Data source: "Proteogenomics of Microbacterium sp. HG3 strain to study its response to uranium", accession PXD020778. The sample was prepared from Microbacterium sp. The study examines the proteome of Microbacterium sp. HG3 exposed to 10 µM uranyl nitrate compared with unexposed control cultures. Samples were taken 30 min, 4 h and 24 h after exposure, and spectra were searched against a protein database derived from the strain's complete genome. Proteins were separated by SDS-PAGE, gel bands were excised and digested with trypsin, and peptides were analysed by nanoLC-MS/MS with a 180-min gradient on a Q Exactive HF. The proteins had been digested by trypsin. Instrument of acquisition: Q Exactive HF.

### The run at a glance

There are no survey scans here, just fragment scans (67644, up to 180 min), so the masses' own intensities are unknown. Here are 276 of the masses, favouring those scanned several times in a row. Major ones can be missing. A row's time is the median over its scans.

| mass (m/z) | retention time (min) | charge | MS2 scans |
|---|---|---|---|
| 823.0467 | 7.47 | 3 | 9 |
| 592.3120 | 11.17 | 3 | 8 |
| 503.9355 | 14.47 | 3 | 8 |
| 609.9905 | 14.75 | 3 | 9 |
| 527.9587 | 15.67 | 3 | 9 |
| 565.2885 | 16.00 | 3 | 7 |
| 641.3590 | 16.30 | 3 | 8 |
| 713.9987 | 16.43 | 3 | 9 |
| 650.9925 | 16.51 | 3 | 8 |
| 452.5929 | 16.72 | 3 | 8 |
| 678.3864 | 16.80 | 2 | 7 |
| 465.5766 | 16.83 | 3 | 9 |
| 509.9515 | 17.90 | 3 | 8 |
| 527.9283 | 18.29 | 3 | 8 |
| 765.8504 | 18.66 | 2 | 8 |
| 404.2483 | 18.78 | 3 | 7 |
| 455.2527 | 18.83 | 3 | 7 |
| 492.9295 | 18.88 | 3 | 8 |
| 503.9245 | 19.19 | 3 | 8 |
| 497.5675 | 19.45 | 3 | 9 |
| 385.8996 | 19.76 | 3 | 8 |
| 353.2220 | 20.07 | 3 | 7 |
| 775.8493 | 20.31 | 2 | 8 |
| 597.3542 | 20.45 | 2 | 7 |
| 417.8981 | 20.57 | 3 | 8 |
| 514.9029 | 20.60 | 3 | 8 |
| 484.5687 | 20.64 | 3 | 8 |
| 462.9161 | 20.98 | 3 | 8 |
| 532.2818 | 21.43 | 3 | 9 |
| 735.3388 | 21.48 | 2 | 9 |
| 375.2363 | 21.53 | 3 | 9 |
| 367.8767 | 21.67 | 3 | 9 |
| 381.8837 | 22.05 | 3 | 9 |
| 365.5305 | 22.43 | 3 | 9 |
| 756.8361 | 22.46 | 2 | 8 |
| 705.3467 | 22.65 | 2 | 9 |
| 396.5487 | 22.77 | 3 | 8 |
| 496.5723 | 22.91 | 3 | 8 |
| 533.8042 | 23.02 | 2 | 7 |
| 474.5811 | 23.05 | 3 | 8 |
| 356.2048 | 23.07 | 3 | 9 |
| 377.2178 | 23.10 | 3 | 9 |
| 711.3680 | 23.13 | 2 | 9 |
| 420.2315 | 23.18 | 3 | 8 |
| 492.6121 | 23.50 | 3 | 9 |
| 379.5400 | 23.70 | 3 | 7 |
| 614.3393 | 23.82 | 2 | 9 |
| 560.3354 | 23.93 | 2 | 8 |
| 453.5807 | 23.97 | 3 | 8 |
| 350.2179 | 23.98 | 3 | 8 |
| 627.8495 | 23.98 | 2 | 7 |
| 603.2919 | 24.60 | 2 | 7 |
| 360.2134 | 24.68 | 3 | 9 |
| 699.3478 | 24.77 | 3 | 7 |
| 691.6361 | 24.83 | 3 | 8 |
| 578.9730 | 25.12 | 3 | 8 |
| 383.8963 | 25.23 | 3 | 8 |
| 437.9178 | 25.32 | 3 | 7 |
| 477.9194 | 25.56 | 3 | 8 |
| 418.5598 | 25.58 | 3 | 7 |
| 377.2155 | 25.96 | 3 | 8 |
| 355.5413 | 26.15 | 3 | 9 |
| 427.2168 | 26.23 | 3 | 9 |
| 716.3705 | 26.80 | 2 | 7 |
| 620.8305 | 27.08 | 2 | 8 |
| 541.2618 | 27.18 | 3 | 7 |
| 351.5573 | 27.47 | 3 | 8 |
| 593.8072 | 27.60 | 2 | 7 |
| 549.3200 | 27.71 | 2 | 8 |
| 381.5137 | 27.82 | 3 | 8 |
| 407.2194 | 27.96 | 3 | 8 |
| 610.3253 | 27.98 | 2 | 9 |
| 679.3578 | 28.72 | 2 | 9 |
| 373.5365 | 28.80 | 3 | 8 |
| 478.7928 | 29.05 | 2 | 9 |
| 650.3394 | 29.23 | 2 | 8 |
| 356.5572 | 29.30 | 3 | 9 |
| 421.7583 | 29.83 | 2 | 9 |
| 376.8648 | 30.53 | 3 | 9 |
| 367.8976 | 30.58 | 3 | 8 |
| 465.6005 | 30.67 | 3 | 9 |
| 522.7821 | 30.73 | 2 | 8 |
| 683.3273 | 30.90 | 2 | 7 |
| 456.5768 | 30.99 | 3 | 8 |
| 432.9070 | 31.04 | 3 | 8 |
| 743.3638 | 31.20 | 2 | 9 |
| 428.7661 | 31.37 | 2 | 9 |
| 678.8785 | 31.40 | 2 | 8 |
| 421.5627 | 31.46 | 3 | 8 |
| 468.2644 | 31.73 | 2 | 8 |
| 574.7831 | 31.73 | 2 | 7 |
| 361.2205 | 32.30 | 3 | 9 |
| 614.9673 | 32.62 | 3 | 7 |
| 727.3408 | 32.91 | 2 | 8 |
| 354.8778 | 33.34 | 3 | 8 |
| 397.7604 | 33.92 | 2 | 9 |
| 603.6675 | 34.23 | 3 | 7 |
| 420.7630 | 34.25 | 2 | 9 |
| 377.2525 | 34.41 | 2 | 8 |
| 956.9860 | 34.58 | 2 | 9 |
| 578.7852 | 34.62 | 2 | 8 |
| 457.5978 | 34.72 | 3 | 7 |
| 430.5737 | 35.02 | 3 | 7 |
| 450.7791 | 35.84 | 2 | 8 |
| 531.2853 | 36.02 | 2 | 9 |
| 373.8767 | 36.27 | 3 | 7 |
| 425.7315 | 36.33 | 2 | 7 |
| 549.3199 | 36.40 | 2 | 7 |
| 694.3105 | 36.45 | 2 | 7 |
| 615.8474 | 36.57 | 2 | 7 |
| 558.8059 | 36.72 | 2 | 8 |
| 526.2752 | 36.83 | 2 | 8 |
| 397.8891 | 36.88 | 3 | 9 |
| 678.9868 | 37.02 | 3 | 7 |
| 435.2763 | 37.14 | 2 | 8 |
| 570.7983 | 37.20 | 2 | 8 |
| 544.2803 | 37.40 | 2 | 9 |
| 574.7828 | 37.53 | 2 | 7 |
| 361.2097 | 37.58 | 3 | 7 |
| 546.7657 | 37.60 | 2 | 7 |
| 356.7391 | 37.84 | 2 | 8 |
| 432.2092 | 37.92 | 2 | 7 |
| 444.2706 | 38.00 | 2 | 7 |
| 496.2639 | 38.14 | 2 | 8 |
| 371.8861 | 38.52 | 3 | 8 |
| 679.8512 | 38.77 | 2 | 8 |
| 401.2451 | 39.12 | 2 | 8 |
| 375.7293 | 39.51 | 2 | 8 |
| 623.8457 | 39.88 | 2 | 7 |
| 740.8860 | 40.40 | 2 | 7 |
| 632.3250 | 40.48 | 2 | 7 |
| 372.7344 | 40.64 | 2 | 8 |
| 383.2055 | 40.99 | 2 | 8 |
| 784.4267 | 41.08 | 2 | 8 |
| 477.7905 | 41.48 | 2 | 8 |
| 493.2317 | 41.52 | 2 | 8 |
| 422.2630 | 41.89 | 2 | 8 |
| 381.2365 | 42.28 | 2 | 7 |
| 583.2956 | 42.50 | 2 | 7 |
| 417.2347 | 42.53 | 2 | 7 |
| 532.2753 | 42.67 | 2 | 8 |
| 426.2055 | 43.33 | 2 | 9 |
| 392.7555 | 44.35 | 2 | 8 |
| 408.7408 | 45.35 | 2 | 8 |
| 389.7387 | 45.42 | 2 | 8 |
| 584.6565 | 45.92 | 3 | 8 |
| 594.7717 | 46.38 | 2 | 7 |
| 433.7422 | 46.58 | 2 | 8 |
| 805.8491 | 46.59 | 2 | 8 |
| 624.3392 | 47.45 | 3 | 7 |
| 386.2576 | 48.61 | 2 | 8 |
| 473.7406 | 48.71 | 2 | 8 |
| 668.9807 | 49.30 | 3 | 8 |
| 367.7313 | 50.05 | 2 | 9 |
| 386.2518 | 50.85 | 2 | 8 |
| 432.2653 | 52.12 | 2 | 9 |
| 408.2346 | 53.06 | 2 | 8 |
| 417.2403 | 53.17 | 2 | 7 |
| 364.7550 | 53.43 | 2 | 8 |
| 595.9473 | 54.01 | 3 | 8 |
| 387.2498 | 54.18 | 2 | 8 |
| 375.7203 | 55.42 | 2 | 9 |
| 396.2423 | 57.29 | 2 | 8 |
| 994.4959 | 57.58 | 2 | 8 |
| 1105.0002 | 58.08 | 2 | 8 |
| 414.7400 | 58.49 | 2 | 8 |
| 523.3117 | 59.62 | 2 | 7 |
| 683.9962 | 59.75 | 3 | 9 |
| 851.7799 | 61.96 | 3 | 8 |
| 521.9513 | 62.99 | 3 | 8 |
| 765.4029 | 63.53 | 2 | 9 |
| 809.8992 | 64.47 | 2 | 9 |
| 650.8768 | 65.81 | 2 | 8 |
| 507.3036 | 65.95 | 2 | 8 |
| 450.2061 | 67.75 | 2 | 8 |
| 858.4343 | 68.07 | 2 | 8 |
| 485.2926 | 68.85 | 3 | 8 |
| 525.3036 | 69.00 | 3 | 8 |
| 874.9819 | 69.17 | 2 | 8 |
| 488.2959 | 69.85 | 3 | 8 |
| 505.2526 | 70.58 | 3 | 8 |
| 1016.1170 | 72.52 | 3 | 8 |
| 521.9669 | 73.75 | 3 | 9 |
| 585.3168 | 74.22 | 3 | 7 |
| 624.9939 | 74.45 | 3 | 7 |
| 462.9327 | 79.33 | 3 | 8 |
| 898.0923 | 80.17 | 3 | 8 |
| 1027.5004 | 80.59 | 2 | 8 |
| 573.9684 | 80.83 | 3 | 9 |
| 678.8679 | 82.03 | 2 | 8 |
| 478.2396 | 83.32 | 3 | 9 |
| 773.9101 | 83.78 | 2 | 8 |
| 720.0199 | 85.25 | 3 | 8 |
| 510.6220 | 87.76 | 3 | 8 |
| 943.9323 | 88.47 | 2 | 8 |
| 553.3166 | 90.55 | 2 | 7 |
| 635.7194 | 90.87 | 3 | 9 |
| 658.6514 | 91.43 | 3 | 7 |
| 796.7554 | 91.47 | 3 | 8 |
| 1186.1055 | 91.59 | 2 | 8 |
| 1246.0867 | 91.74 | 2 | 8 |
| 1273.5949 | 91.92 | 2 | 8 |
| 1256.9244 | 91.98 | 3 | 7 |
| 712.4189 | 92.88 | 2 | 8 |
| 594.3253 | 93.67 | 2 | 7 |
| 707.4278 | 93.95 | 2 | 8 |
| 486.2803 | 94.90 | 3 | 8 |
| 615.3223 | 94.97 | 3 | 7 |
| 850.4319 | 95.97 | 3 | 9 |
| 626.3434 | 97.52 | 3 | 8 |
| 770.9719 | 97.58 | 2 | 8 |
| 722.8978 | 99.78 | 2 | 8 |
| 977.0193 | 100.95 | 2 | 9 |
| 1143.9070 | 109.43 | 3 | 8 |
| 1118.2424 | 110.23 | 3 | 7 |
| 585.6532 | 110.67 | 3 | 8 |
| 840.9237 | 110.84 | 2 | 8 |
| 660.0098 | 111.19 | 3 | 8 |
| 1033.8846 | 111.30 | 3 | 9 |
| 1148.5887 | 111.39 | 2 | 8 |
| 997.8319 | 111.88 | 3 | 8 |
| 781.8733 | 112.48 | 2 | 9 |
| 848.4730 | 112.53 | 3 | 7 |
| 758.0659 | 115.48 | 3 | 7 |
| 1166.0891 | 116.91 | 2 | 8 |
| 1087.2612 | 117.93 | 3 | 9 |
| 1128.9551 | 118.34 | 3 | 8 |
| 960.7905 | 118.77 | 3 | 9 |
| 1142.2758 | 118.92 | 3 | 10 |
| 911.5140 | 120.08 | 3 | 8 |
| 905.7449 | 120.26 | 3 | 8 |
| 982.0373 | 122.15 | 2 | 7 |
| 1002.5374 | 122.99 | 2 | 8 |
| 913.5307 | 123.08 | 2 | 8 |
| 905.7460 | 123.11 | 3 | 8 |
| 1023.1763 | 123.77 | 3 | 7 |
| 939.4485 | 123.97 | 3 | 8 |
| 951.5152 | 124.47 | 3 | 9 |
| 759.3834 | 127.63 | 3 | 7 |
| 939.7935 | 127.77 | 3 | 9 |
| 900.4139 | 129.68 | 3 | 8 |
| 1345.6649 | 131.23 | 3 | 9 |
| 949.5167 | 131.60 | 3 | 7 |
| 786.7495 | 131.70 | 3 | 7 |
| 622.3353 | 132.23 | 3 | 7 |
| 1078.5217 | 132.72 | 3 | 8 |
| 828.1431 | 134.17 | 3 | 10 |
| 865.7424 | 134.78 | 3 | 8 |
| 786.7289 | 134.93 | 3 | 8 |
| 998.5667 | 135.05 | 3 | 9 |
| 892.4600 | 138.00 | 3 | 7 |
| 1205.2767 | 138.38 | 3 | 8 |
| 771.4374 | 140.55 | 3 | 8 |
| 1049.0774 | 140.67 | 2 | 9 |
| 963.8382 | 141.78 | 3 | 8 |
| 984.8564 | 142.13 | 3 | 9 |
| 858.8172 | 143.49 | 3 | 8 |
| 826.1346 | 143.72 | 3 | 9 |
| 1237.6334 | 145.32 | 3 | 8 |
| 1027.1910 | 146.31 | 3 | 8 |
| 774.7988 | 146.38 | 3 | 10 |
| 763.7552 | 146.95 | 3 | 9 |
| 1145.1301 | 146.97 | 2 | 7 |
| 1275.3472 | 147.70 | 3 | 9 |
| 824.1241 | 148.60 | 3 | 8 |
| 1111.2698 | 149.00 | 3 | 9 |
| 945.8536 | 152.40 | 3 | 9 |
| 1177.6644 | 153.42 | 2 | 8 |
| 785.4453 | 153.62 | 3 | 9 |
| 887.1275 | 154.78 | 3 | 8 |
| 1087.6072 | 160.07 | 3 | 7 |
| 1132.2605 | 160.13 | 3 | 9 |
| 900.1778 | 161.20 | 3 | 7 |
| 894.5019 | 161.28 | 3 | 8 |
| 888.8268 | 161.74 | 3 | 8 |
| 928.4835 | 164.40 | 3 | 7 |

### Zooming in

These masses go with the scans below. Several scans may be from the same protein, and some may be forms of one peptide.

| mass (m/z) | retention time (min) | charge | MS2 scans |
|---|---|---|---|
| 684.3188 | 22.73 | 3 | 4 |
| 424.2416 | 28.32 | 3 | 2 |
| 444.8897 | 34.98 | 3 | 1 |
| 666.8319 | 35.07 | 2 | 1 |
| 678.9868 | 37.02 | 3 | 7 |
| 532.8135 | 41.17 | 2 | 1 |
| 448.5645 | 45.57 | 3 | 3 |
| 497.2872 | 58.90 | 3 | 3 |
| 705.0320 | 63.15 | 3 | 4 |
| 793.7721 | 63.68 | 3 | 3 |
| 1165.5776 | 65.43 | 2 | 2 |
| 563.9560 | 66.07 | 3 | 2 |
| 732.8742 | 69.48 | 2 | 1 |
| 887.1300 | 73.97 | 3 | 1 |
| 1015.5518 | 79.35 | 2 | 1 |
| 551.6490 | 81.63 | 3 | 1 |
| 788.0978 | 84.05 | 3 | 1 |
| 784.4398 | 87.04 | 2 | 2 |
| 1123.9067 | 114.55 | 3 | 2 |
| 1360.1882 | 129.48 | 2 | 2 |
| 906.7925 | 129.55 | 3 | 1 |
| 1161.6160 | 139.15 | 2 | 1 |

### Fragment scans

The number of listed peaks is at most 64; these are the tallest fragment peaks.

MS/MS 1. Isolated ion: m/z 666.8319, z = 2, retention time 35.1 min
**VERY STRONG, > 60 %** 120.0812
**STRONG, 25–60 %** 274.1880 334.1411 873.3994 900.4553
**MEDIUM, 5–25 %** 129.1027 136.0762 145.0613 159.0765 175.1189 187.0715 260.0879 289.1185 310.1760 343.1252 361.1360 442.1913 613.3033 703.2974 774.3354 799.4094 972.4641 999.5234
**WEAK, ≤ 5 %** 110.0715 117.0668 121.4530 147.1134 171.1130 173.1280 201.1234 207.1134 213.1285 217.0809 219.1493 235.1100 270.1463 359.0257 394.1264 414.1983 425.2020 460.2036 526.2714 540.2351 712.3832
Fragment assignments:
H immonium 110.0715
F immonium 120.0812
a2 159.0765
internal VT-CO 173.1280
y1 175.1189
b2 187.0715
internal VT 201.1234
y2 274.1880
b3 334.1411
y4 526.2714
y5 613.3033
y6 712.3832
y7 799.4094
y8 900.4553
y9 999.5234
Call: DAFVTSVSHDVR
Chance of being right: 99%
Protein: Hydrolase (NS220_18710, A0A147EMF3, Microbacterium testaceum)

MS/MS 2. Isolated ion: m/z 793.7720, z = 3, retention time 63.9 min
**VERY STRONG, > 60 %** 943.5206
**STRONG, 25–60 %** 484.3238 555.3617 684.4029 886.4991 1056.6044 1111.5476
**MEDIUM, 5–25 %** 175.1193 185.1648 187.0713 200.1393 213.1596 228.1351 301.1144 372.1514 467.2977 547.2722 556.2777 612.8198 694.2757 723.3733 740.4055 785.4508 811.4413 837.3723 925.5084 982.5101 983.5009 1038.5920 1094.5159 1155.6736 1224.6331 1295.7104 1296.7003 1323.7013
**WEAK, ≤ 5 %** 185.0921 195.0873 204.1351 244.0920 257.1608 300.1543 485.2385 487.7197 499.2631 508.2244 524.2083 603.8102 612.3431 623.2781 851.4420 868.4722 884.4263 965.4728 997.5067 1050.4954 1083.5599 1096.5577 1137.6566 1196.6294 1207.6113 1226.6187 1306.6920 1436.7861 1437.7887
Fragment assignments:
y1 175.1193
internal LV-CO 185.1648
internal GE 187.0713
a2 200.1393
internal LV 213.1596
b2 228.1351
internal GGE 244.0920
y2-NH3 257.1608
internal GEL 300.1543
internal GGGE 301.1144
y4-NH3 467.2977
y4 484.3238
b4 499.2631
b11-H2O++ 547.2722
y5 555.3617
b11++ 556.2777
b12-H2O++ 603.8102
b5 612.3431
b12++ 612.8198
y6 684.4029
b6-NH3 723.3733
b6 740.4055
y7 785.4508
b7 811.4413
b8-NH3 851.4420
y8 886.4991
y9-H2O 925.5084
y9 943.5206
b10-NH3 965.4728
b10 982.5101
y10-H2O 1038.5920
y10 1056.6044
a11 1083.5599
b11-NH3 1094.5159
b11 1111.5476
y11-H2O 1137.6566
y11 1155.6736
b12-NH3 1207.6113
b12 1224.6331
a13 1295.7104
b13 1323.7013
b14 1436.7861
y14-NH3 1437.7887
Call: QVDRLQAGGGELVIGTTEAPIVR
Chance of being right: 99%

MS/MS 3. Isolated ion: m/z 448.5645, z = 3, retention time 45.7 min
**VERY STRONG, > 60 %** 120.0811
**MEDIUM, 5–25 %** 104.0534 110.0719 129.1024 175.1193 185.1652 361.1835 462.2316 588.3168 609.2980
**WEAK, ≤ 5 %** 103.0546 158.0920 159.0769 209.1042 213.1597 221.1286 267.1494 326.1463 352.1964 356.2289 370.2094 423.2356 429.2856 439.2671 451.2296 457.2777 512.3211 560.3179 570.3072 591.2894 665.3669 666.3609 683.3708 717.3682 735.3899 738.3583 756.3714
Fragment assignments:
M immonium 104.0534
b3-H2O++ 120.0811
y1-NH3 158.0920
internal TG 159.0769
y1 175.1193
b4 356.2289
y3 361.1835
a5 429.2856
b5-H2O 439.2671
b5 457.2777
y4 462.2316
b6-H2O 570.3072
b6 588.3168
y5-H2O 591.2894
y5 609.2980
b7-H2O 717.3682
b7 735.3899
y6-H2O 738.3583
y6 756.3714
Call: KAGVTMFFTGER
Chance of being right: 99%
Protein: Bifunctional phosphoribosylaminoimidazolecarboxamide formyltransferase/IMP cyclohydrolase (purH, A0ACD4B8Z2, Microbacterium maritypicum)

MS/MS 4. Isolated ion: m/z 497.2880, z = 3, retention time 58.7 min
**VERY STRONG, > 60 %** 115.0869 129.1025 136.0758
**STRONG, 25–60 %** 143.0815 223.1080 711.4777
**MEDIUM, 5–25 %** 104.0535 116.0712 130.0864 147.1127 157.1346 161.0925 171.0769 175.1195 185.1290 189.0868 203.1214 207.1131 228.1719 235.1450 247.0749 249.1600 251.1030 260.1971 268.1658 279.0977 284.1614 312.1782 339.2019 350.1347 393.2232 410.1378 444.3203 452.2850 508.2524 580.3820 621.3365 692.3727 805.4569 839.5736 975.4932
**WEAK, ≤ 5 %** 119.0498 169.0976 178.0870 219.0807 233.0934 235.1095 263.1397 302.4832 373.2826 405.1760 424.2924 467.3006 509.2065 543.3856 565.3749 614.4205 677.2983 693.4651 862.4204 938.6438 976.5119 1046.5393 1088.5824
Fragment assignments:
M immonium 104.0535
a2 115.0869
y1-H2O 129.1025
y1-NH3 130.0864
Y immonium 136.0758
b2 143.0815
y1 147.1127
internal AI-CO 157.1346
internal PA 169.0976
internal AI 185.1290
internal AY-CO 207.1131
internal DM-CO 219.0807
internal VK 228.1719
internal AY 235.1095
internal DM 247.0749
internal YD-CO 251.1030
y2 260.1971
internal PAV 268.1658
internal YD 279.0977
internal PAVA 339.2019
internal AYD 350.1347
y3 373.2826
internal YDM 410.1378
y4 444.3203
internal PAVAI 452.2850
internal YDMV 509.2065
y5 543.3856
internal PAVAII 565.3749
y6 614.4205
y7 711.4777
y8 839.5736
y9 938.6438
b10 1046.5393
Call: AAYDMVKPAVAIIK
Chance of being right: 70%
Lower-ranked matches: AAFDM(ox)VKPAVAIIK 20%

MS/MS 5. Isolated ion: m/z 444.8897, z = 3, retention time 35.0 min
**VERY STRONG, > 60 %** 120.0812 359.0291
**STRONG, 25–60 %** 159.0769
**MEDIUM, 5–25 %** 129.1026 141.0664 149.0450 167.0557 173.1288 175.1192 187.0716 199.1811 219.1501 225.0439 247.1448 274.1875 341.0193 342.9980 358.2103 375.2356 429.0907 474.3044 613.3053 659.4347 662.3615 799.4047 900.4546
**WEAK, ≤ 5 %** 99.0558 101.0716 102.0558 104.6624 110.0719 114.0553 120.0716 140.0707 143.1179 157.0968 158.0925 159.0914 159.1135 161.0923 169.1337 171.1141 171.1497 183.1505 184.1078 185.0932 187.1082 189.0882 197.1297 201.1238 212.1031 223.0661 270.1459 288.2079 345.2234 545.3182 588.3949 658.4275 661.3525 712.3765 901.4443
Same neutral mass as scan 1, at another charge and at about the same time. Shared peaks include scan 1's b2, y1, y2, y5, y6, y7 and y8.
Fragment assignments:
H immonium 110.0719
F immonium 120.0812
y1-NH3 158.0925
a2 159.0769
y1 175.1192
b2 187.0716
y2 274.1875
y5 613.3053
y6 712.3765
y7 799.4047
y8 900.4546
Call: DAFVTSVSHDVR
Chance of being right: 99%
Protein: Hydrolase (NS220_18710, A0A147EMF3, Microbacterium testaceum)

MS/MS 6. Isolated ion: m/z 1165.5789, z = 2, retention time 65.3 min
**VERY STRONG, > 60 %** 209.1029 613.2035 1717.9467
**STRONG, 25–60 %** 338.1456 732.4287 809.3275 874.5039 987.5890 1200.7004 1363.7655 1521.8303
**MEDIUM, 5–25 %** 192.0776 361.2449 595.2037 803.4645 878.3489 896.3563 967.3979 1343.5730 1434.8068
Fragment assignments:
b2 209.1029
b3 338.1456
y3 361.2449
b5-H2O 595.2037
b5 613.2035
y7 732.4287
y8 803.4645
b7 809.3275
y9 874.5039
b8-H2O 878.3489
b8 896.3563
b9 967.3979
y10 987.5890
y13 1200.7004
b13 1343.5730
y14 1363.7655
y15 1434.8068
y16 1521.8303
y18 1717.9467
Call: AHEC(cam)DPVSAYGGVIAANGTVTLK
Chance of being right: 99%
Protein: Bifunctional phosphoribosylaminoimidazolecarboxamide formyltransferase/IMP cyclohydrolase (purH, A0ACD4B8Z2, Microbacterium maritypicum)

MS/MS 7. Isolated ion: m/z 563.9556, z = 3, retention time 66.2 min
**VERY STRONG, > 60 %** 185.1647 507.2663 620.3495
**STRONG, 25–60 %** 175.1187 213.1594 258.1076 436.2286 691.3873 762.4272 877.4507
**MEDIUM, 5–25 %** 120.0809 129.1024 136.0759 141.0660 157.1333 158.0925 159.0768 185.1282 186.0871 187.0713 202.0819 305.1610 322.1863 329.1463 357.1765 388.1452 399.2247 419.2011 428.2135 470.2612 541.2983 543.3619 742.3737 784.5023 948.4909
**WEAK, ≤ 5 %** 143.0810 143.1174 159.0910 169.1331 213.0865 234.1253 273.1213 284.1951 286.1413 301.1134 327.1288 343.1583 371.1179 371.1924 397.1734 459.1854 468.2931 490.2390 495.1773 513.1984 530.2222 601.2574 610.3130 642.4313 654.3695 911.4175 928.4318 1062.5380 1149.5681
Fragment assignments:
F immonium 120.0809
internal AS-H2O 141.0660
internal AA 143.0810
internal AI-CO 157.1333
y1-NH3 158.0925
internal AS 159.0768
y1 175.1187
internal AI 185.1282
a2 185.1647
internal NA 186.0871
internal AD 187.0713
internal SN 202.0819
b2 213.1594
internal ADA 258.1076
internal ASN 273.1213
b3 284.1951
internal VAD 286.1413
internal NAD 301.1134
y2-NH3 305.1610
y2 322.1863
internal ADAA 329.1463
internal VADA 357.1765
internal DAAI 371.1924
internal SNAD 388.1452
b4 399.2247
y3-NH3 419.2011
y3 436.2286
b5 470.2612
y4-NH3 490.2390
y4 507.2663
b6 541.2983
b7-H2O 610.3130
y5 620.3495
y6 691.3873
b8 742.3737
y7 762.4272
y8 877.4507
b10-NH3 911.4175
b10 928.4318
y9 948.4909
y10 1062.5380
y11 1149.5681
Call: IVADAASNADAAIANFR
Chance of being right: 99%

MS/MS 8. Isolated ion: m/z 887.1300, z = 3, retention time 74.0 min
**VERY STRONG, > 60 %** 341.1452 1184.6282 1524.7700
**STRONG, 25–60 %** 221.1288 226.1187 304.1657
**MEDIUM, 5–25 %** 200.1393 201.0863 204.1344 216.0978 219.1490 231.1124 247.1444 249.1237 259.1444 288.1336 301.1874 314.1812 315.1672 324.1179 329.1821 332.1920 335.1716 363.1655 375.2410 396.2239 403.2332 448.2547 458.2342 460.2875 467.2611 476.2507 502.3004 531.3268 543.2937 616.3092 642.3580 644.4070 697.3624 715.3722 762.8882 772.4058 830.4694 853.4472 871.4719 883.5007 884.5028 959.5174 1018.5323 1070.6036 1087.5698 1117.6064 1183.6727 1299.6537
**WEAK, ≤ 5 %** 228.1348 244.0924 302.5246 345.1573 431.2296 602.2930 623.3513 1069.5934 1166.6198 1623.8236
Fragment assignments:
internal AK 200.1393
internal AE 201.0863
y2 204.1344
internal TGG 216.0978
internal VF-CO 219.1490
a2 221.1288
internal PQ 226.1187
internal GGI 228.1348
b2-H2O 231.1124
internal QD 244.0924
internal VF 247.1444
b2 249.1237
b3-H2O 288.1336
internal GVF 304.1657
y3-H2O 314.1812
y3-NH3 315.1672
internal TGGI 329.1821
y3 332.1920
a4 335.1716
internal PQD 341.1452
b4-H2O 345.1573
b4 363.1655
internal VGVF 403.2332
a5 448.2547
b5-H2O 458.2342
y4 460.2875
b5 476.2507
y5 531.3268
b7-H2O 616.3092
y6 644.4070
b8-H2O 715.3722
y15++ 762.8882
b9-H2O 772.4058
y8 830.4694
b10-H2O 871.4719
y9 959.5174
b11-H2O 1018.5323
y11 1087.5698
b12-H2O 1117.6064
y12-H2O 1166.6198
y12 1184.6282
y13 1299.6537
y15 1524.7700
y16 1623.8236
Call: FTGGIGTVGVFVPQDPGAEGELAKQGK
Chance of being right: 99%

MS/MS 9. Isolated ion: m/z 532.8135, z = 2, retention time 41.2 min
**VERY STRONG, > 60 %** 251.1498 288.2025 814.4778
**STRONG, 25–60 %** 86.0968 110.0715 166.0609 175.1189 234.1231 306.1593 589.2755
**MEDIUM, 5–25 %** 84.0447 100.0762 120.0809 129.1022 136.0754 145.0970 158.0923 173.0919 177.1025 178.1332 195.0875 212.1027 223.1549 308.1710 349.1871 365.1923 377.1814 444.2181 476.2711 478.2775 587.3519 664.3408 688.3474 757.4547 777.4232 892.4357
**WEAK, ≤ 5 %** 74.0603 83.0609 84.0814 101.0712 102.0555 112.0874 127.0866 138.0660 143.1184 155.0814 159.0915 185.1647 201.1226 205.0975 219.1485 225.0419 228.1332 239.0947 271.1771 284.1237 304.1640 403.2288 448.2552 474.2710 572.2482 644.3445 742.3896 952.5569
Fragment assignments:
L/I immonium 86.0968
H immonium 110.0715
R-NH3 immonium 112.0874
y1-NH3 158.0923
y1 175.1189
internal HG 195.0875
a2 223.1549
internal GGL 228.1332
b2 251.1498
y2-NH3 271.1771
y2 288.2025
b3 308.1710
b4 365.1923
y3 403.2288
y4 474.2710
y9++ 476.2711
b5 478.2775
y5 587.3519
y7 757.4547
b8 777.4232
y8 814.4778
Call: IHGGLLADLR
Chance of being right: 99%
Protein: Bifunctional phosphoribosylaminoimidazolecarboxamide formyltransferase/IMP cyclohydrolase (purH, A0ACD4B8Z2, Microbacterium maritypicum)
Likely also present: ATGFVPADMR, charge 2, m/z 532.76; its peaks: b2 173.0919, y2 306.1593, b4 377.1814, y5 589.2755, y6 688.3474, y8 892.4357

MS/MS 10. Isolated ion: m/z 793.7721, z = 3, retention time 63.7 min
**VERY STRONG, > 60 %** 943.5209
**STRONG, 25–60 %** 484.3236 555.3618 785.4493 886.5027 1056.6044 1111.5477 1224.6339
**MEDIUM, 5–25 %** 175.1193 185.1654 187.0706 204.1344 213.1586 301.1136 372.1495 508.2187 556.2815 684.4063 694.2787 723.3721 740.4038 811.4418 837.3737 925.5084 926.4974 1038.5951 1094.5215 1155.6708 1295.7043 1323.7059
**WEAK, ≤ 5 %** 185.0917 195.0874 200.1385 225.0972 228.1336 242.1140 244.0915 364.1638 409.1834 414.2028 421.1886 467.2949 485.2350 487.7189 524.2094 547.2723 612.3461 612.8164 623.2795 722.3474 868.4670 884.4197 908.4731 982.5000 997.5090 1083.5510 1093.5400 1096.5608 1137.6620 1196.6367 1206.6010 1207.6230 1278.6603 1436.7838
Same precursor as scan 2 and at about the same time. The peaks in common include that scan's y4, y5, y6, y7, y8, y9, y10 and y11.
Fragment assignments:
y1 175.1193
internal LV-CO 185.1654
internal GE 187.0706
a2 200.1385
internal LV 213.1586
b2 228.1336
internal GGE 244.0915
internal GGGE 301.1136
y4-NH3 467.2949
y4 484.3236
b11-H2O++ 547.2723
y5 555.3618
b11++ 556.2815
b5 612.3461
b12++ 612.8164
y6 684.4063
b6-NH3 723.3721
b6 740.4038
y7 785.4493
b7 811.4418
b8 868.4670
y8 886.5027
y9-H2O 925.5084
y9-NH3 926.4974
y9 943.5209
b10 982.5000
y10-H2O 1038.5951
y10 1056.6044
a11 1083.5510
b11-H2O 1093.5400
b11-NH3 1094.5215
b11 1111.5477
y11-H2O 1137.6620
y11 1155.6708
a12 1196.6367
b12 1224.6339
a13 1295.7043
b13 1323.7059
b14 1436.7838
Call: QVDRLQAGGGELVIGTTEAPIVR
Chance of being right: 99%

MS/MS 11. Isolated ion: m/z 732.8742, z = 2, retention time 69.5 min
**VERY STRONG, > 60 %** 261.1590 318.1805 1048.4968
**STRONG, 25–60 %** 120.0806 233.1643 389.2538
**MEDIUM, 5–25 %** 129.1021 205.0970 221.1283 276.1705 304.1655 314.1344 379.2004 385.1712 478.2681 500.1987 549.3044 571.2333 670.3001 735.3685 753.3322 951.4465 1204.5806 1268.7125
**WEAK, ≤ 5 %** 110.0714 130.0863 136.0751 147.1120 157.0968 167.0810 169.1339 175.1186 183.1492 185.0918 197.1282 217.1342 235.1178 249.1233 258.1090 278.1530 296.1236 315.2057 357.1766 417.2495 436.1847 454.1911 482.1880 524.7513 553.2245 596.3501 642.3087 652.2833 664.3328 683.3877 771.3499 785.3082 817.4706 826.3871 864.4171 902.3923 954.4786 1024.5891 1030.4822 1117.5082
Fragment assignments:
F immonium 120.0806
y1-H2O 129.1021
y1-NH3 130.0863
y1 147.1120
internal GV 157.0968
internal PS-H2O 167.0810
internal VP-CO 169.1339
internal PS 185.0918
internal VP 197.1282
internal FG 205.0970
a2 233.1643
internal ADA 258.1090
b2 261.1590
y2 278.1530
internal PSE-H2O 296.1236
internal FGV 304.1655
internal PSE 314.1344
b3 318.1805
internal ADAV 357.1766
y3 379.2004
internal PSEA 385.1712
a4 389.2538
b4 417.2495
y4 478.2681
internal PSEAD 500.1987
y10++ 524.7513
y5 549.3044
internal PSEADA 571.2333
y6 664.3328
y7 735.3685
y8 864.4171
y9 951.4465
y10-H2O 1030.4822
y10 1048.4968
y12 1204.5806
Call: IFGVPSEADAVTMK
Chance of being right: 99%

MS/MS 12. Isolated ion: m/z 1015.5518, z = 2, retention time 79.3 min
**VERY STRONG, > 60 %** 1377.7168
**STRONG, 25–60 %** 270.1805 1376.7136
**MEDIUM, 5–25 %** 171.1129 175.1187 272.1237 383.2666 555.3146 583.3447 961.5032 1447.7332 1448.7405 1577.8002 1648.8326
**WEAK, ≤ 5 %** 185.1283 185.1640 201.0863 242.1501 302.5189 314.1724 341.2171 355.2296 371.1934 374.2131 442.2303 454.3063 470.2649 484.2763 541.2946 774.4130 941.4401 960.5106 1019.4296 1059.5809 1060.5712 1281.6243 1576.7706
Fragment assignments:
b2 171.1129
y1 175.1187
internal IA 185.1283
internal AE 201.0863
internal IQ 242.1501
b3 270.1805
internal AEA 272.1237
internal IAE 314.1724
internal EIQ 371.1934
y3 374.2131
b4 383.2666
internal EIQA 442.2303
b5 454.3063
y4-NH3 470.2649
b6 583.3447
y7 774.4130
y9 960.5106
y10 1059.5809
y13 1376.7136
Call: AVVIAEAPGYVSVASEIQAR
Chance of being right: 99%
Protein: Alpha-ketoacid dehydrogenase subunit beta (NMQ05_05840, A0ACD4B9E4, Microbacterium maritypicum)

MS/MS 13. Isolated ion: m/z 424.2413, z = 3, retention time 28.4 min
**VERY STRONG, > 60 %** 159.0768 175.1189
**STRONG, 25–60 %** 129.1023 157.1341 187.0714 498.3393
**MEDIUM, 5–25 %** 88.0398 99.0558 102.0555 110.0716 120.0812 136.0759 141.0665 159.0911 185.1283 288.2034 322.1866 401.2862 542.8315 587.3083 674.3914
Fragment assignments:
a1 88.0398
E immonium 102.0555
a2 159.0768
y1 175.1189
b2 187.0714
y2 288.2034
y3 401.2862
y4 498.3393
y9++ 542.8315
Call: DATTRVEPIIR
Chance of being right: 99%

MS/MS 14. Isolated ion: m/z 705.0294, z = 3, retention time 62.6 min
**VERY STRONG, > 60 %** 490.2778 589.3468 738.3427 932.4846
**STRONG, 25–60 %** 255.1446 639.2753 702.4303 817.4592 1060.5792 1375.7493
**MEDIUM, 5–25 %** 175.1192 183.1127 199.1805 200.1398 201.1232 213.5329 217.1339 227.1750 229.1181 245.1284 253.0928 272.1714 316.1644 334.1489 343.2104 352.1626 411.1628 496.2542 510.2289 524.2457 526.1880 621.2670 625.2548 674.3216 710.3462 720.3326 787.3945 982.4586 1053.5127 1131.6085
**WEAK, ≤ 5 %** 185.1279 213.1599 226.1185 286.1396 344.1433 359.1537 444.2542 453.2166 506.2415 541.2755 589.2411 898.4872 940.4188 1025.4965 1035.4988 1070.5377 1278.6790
Fragment assignments:
y1 175.1192
internal AK 200.1398
a2 201.1232
internal IV 213.1599
internal PF-CO 217.1339
b2 229.1181
internal PF 245.1284
internal HD 253.0928
y2-NH3 255.1446
y2 272.1714
b3 286.1396
internal PFA 316.1644
y3 343.2104
internal DDI 344.1433
internal HDV 352.1626
internal KDD 359.1537
internal DGTH 411.1628
y4 490.2778
a5 496.2542
b5-H2O 506.2415
b5 524.2457
y5 589.3468
b6-H2O 621.2670
b6 639.2753
y6 702.4303
a7 710.3462
b7-H2O 720.3326
b7 738.3427
y7 817.4592
y8 932.4846
b9 982.4586
b10-H2O 1035.4988
b10 1053.5127
y9 1060.5792
y10 1131.6085
y11 1278.6790
y12 1375.7493
Call: IDGTHDVPFAKDDIVFAPR
Chance of being right: 99%

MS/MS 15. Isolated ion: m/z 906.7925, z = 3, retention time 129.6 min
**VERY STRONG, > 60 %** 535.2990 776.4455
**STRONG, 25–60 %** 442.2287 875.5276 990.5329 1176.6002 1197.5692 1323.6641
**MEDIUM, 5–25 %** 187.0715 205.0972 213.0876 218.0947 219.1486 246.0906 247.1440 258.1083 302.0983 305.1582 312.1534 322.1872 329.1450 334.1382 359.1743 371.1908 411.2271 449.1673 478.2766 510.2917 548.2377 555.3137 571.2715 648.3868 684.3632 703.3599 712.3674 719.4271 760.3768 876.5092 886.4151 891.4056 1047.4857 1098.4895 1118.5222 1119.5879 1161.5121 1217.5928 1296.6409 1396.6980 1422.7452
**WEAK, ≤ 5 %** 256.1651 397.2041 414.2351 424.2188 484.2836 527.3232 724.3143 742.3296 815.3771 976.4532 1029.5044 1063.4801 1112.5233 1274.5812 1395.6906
Fragment assignments:
internal AD 187.0715
internal FG 205.0972
internal DP 213.0876
internal VF-CO 219.1486
internal VF 247.1440
b3 256.1651
internal ADA 258.1083
internal GED 302.0983
y2-NH3 305.1582
internal PDV 312.1534
y2 322.1872
internal FGE 334.1382
b4 371.1908
internal PDVV 411.2271
a5 414.2351
b5-H2O 424.2188
b5 442.2287
internal FGED 449.1673
y4 478.2766
internal PDVVV 510.2917
y5 535.2990
b6 555.3137
y6 648.3868
b7 684.3632
y14-NH3++ 703.3599
y7 719.4271
y8 776.4455
b9 886.4151
y10 990.5329
b11 1098.4895
y11 1119.5879
y12 1176.6002
b12 1197.5692
b13 1296.6409
y13 1323.6641
b14 1395.6906
y14 1422.7452
Call: ALADAIESDPDVVVFGEDVGALGGVFR
Chance of being right: 99%
Protein: Alpha-ketoacid dehydrogenase subunit beta (NMQ05_05840, A0ACD4B9E4, Microbacterium maritypicum)
Likely also present: NMITGAAQM(ox)DGAILVVAATDGPMAQTR, charge 3, m/z 907.11; its peaks: b2 246.0906, b3 359.1743, y7 760.3768, y9 976.4532, y10 1047.4857, y11 1118.5222, y12 1217.5928

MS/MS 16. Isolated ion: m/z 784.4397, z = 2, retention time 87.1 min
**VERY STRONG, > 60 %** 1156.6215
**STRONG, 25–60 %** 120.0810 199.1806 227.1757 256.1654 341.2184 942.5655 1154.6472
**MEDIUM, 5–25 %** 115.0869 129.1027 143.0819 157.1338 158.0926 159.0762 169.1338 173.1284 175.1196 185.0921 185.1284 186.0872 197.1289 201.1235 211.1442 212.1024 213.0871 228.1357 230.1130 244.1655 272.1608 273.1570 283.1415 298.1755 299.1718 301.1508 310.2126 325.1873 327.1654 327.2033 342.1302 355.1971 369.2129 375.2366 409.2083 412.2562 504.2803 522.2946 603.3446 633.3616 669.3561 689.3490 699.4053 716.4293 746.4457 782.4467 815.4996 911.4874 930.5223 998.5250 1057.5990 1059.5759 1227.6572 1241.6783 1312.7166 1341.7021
Fragment assignments:
a2 115.0869
F immonium 120.0810
y1-H2O 129.1027
b2 143.0819
y2 244.1655
b3 256.1654
internal IAS 272.1608
internal PVI 310.2126
b4 327.2033
y3-H2O 355.1971
internal IASP 369.2129
internal PDPV 409.2083
internal PDPVI 522.2946
y5 633.3616
internal PVIFLE 699.4053
y6 746.4457
y8 942.5655
y9 1057.5990
y10 1154.6472
y11 1241.6783
y12 1312.7166
Call: AAIASPDPVIFLEPK
Chance of being right: 99%
Protein: Alpha-ketoacid dehydrogenase subunit beta (NMQ05_05840, A0ACD4B9E4, Microbacterium maritypicum)
Likely also present: LINAPEDVLVESLR, charge 2, m/z 784.44; its peaks: y1 175.1196, b2 227.1757, b3 341.2184, y3 375.2366, b4 412.2562, y4 504.2803, y5 603.3446, y6 716.4293, y7 815.4996, y8 930.5223, y9 1059.5759, y10 1156.6215, y11 1227.6572, y12 1341.7021

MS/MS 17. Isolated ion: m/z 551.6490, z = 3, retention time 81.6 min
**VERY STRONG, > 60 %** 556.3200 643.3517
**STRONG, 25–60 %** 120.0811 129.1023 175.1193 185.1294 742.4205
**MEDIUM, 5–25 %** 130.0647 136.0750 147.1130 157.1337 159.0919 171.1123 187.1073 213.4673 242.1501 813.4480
Fragment assignments:
a2 157.1337
internal GI 171.1123
y1 175.1193
b2 185.1294
internal VS 187.1073
b3 242.1501
y5 556.3200
y6 643.3517
y7 742.4205
Call: LAGIGLDSLAVSPANVR
Chance of being right: 90%

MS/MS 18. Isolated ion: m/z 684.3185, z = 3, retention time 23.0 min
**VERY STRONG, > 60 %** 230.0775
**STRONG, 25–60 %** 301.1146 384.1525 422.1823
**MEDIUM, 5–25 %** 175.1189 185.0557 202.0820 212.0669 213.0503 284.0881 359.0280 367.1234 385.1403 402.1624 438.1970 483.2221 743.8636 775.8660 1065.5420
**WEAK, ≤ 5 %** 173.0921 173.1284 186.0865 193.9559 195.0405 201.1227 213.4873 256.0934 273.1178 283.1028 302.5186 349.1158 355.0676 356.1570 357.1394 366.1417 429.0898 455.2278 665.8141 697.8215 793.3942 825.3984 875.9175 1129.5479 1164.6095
Fragment assignments:
internal AT 173.0921
internal TV-CO 173.1284
y1 175.1189
internal NA 186.0865
internal TV 201.1227
a2 202.0820
b2-H2O 212.0669
b2-NH3 213.0503
b2 230.0775
a3 273.1178
b3-H2O 283.1028
b3-NH3 284.0881
b3 301.1146
b4-H2O 384.1525
b4-NH3 385.1403
b4 402.1624
y3 422.1823
b5-H2O 483.2221
y12-CH4SO++ 665.8141
y12++ 697.8215
y14-CH4SO++ 743.8636
y14++ 775.8660
y15-CH4SO++ 793.3942
y15++ 825.3984
y16++ 875.9175
Call: DNATVGVGM(ox)GQVNRVDSC(cam)R
Chance of being right: 90%
Protein: Bifunctional phosphoribosylaminoimidazolecarboxamide formyltransferase/IMP cyclohydrolase (purH, A0ACD4B8Z2, Microbacterium maritypicum)

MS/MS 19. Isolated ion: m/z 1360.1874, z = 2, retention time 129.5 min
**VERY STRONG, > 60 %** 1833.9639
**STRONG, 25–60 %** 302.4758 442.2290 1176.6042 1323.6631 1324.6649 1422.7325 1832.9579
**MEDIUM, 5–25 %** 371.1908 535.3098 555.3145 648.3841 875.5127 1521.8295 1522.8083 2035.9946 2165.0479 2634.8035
Fragment assignments:
b4 371.1908
b5 442.2290
b6 555.3145
y6 648.3841
y9 875.5127
y12 1176.6042
y13 1323.6631
y13 13C 1324.6649
y14 1422.7325
y15 1521.8295
y18 1832.9579
y18 13C 1833.9639
Call: ALADAIESDPDVVVFGEDVGALGGVFR selected as M+1
Chance of being right: 90%
Protein: Alpha-ketoacid dehydrogenase subunit beta (NMQ05_05840, A0ACD4B9E4, Microbacterium maritypicum)

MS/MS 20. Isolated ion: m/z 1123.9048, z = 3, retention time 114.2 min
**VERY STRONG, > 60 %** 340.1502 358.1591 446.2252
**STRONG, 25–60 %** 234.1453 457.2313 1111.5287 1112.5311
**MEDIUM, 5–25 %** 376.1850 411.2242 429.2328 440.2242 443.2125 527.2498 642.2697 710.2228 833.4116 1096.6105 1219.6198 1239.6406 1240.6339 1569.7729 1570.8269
Fragment assignments: none
Call: unassigned

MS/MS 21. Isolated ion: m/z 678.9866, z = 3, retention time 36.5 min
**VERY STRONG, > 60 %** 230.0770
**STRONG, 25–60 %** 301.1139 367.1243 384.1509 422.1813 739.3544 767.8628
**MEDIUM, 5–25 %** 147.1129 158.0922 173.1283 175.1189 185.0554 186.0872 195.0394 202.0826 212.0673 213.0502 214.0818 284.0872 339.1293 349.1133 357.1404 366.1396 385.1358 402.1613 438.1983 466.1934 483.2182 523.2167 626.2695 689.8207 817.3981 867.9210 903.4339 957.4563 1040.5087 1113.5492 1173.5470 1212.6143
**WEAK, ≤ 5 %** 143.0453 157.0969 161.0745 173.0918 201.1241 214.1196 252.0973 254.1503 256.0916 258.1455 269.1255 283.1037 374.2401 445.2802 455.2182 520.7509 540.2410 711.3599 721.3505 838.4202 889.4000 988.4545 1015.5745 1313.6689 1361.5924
Compared with scan 18, the neutral mass is about 16.00 Da lighter. The peaks in common include that scan's b2, b3, b4, y1 and y3. Shifted by that mass, divided by the ion's charge: that scan's y12++ to 689.8207, y14++ to 767.8628, y15++ to 817.3981, y16++ to 867.9210.
Fragment assignments:
internal VG 157.0969
y1-NH3 158.0922
internal AT 173.0918
internal TV-CO 173.1283
y1 175.1189
internal NA 186.0872
internal TV 201.1241
a2 202.0826
b2-H2O 212.0673
b2-NH3 213.0502
internal VN 214.1196
b2 230.0770
internal TVG 258.1455
b3-H2O 283.1037
b3-NH3 284.0872
b3 301.1139
b4-H2O 384.1509
b4-NH3 385.1358
b4 402.1613
y3 422.1813
b5-H2O 483.2182
b6-H2O 540.2410
y12++ 689.8207
y13++ 739.3544
y14++ 767.8628
y15++ 817.3981
y16++ 867.9210
y7-NH3 889.4000
y17++ 903.4339
y8-NH3 988.4545
y10-NH3 1173.5470
y12-NH3 1361.5924
Call: DNATVGVGMGQVNRVDSC(cam)R
Chance of being right: 90%
Protein: Bifunctional phosphoribosylaminoimidazolecarboxamide formyltransferase/IMP cyclohydrolase (purH, A0ACD4B8Z2, Microbacterium maritypicum)

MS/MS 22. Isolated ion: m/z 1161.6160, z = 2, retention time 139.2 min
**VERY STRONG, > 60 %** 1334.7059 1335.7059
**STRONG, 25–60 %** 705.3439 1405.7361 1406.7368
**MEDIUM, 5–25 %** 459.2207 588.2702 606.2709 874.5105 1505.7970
Fragment assignments:
b4-H2O 459.2207
b5-H2O 588.2702
b5 606.2709
b6 705.3439
y8 874.5105
y12 1334.7059
y12 13C 1335.7059
y13 1405.7361
y13 13C 1406.7368
Call: DIFTEVIVAPSFEPAALEVFK
Chance of being right: 90%
Protein: Bifunctional phosphoribosylaminoimidazolecarboxamide formyltransferase/IMP cyclohydrolase (purH, A0ACD4B8Z2, Microbacterium maritypicum)

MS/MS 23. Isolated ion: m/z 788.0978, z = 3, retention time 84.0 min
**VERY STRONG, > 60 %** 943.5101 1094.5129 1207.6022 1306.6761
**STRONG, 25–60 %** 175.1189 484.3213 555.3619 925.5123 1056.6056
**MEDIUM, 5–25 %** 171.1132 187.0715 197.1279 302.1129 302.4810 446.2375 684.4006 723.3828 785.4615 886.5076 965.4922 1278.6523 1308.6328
Compared with scan 2, the neutral mass is about 17.02 Da lighter. Recurring here: scan 2's y1, y4, y5, y6, y7, y8, y9 and y10. Shifted by that mass: that scan's b6 to 723.3828, b10 to 965.4922, b11 to 1094.5129, b12 to 1207.6022, b13 to 1306.6761.
Fragment assignments:
internal IG 171.1132
y1 175.1189
internal GE 187.0715
y4 484.3213
y5 555.3619
y6 684.4006
b6 723.3828
y7 785.4615
y8 886.5076
y9-H2O 925.5123
y9 943.5101
b10 965.4922
y10 1056.6056
b11 1094.5129
b12 1207.6022
b13 1306.6761
Call: (pyro)-QVDRLQAGGGELVIGTTEAPIVR
Chance of being right: 99%

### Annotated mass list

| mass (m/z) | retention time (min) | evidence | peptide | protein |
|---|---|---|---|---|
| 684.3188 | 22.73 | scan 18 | DNATVGVGM(ox)GQVNRVDSC(cam)R | purH |
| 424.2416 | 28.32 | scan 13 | DATTRVEPIIR | - |
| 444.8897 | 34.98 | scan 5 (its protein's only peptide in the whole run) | DAFVTSVSHDVR | Hydrolase (A0A147EMF3) (rests on one peptide) |
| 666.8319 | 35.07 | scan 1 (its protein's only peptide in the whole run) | DAFVTSVSHDVR | Hydrolase (A0A147EMF3) (rests on one peptide) |
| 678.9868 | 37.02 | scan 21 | DNATVGVGMGQVNRVDSC(cam)R | purH |
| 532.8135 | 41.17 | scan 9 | IHGGLLADLR | purH |
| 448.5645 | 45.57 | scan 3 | KAGVTMFFTGER | purH |
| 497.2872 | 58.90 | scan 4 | AAYDMVKPAVAIIK (uncertain) | - |
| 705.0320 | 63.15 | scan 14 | IDGTHDVPFAKDDIVFAPR | - |
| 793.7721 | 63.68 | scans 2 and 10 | QVDRLQAGGGELVIGTTEAPIVR | - |
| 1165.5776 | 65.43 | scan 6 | AHEC(cam)DPVSAYGGVIAANGTVTLK | purH |
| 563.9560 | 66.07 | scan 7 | IVADAASNADAAIANFR | - |
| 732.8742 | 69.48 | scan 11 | IFGVPSEADAVTMK | - |
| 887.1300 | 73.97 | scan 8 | FTGGIGTVGVFVPQDPGAEGELAKQGK | - |
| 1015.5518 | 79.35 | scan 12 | AVVIAEAPGYVSVASEIQAR | Alpha-ketoacid dehydrogenase subunit beta (A0ACD4B9E4) |
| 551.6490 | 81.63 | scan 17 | LAGIGLDSLAVSPANVR | - |
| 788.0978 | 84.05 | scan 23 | (pyro)-QVDRLQAGGGELVIGTTEAPIVR | - |
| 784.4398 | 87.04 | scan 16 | AAIASPDPVIFLEPK | Alpha-ketoacid dehydrogenase subunit beta (A0ACD4B9E4) |
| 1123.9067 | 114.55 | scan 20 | unlabelled | - |
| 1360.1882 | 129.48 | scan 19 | ALADAIESDPDVVVFGEDVGALGGVFR selected as M+1 | Alpha-ketoacid dehydrogenase subunit beta (A0ACD4B9E4) |
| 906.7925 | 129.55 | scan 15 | ALADAIESDPDVVVFGEDVGALGGVFR | Alpha-ketoacid dehydrogenase subunit beta (A0ACD4B9E4) |
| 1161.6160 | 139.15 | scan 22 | DIFTEVIVAPSFEPAALEVFK | purH |

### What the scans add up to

- Scans 3, 6, 9, 18, 21 and 22: 5 peptides of Bifunctional phosphoribosylaminoimidazolecarboxamide formyltransferase/IMP cyclohydrolase (purH, A0ACD4B8Z2, Microbacterium maritypicum). These scans cover residues 87-96, 314-336, 343-363, 446-464 and 520-531 of its 535 residues.
- Scans 12, 15, 16 and 19: 3 peptides of Alpha-ketoacid dehydrogenase subunit beta (NMQ05_05840, A0ACD4B9E4, Microbacterium maritypicum). These scans cover residues 28-54, 175-189 and 270-289 of its 341 residues.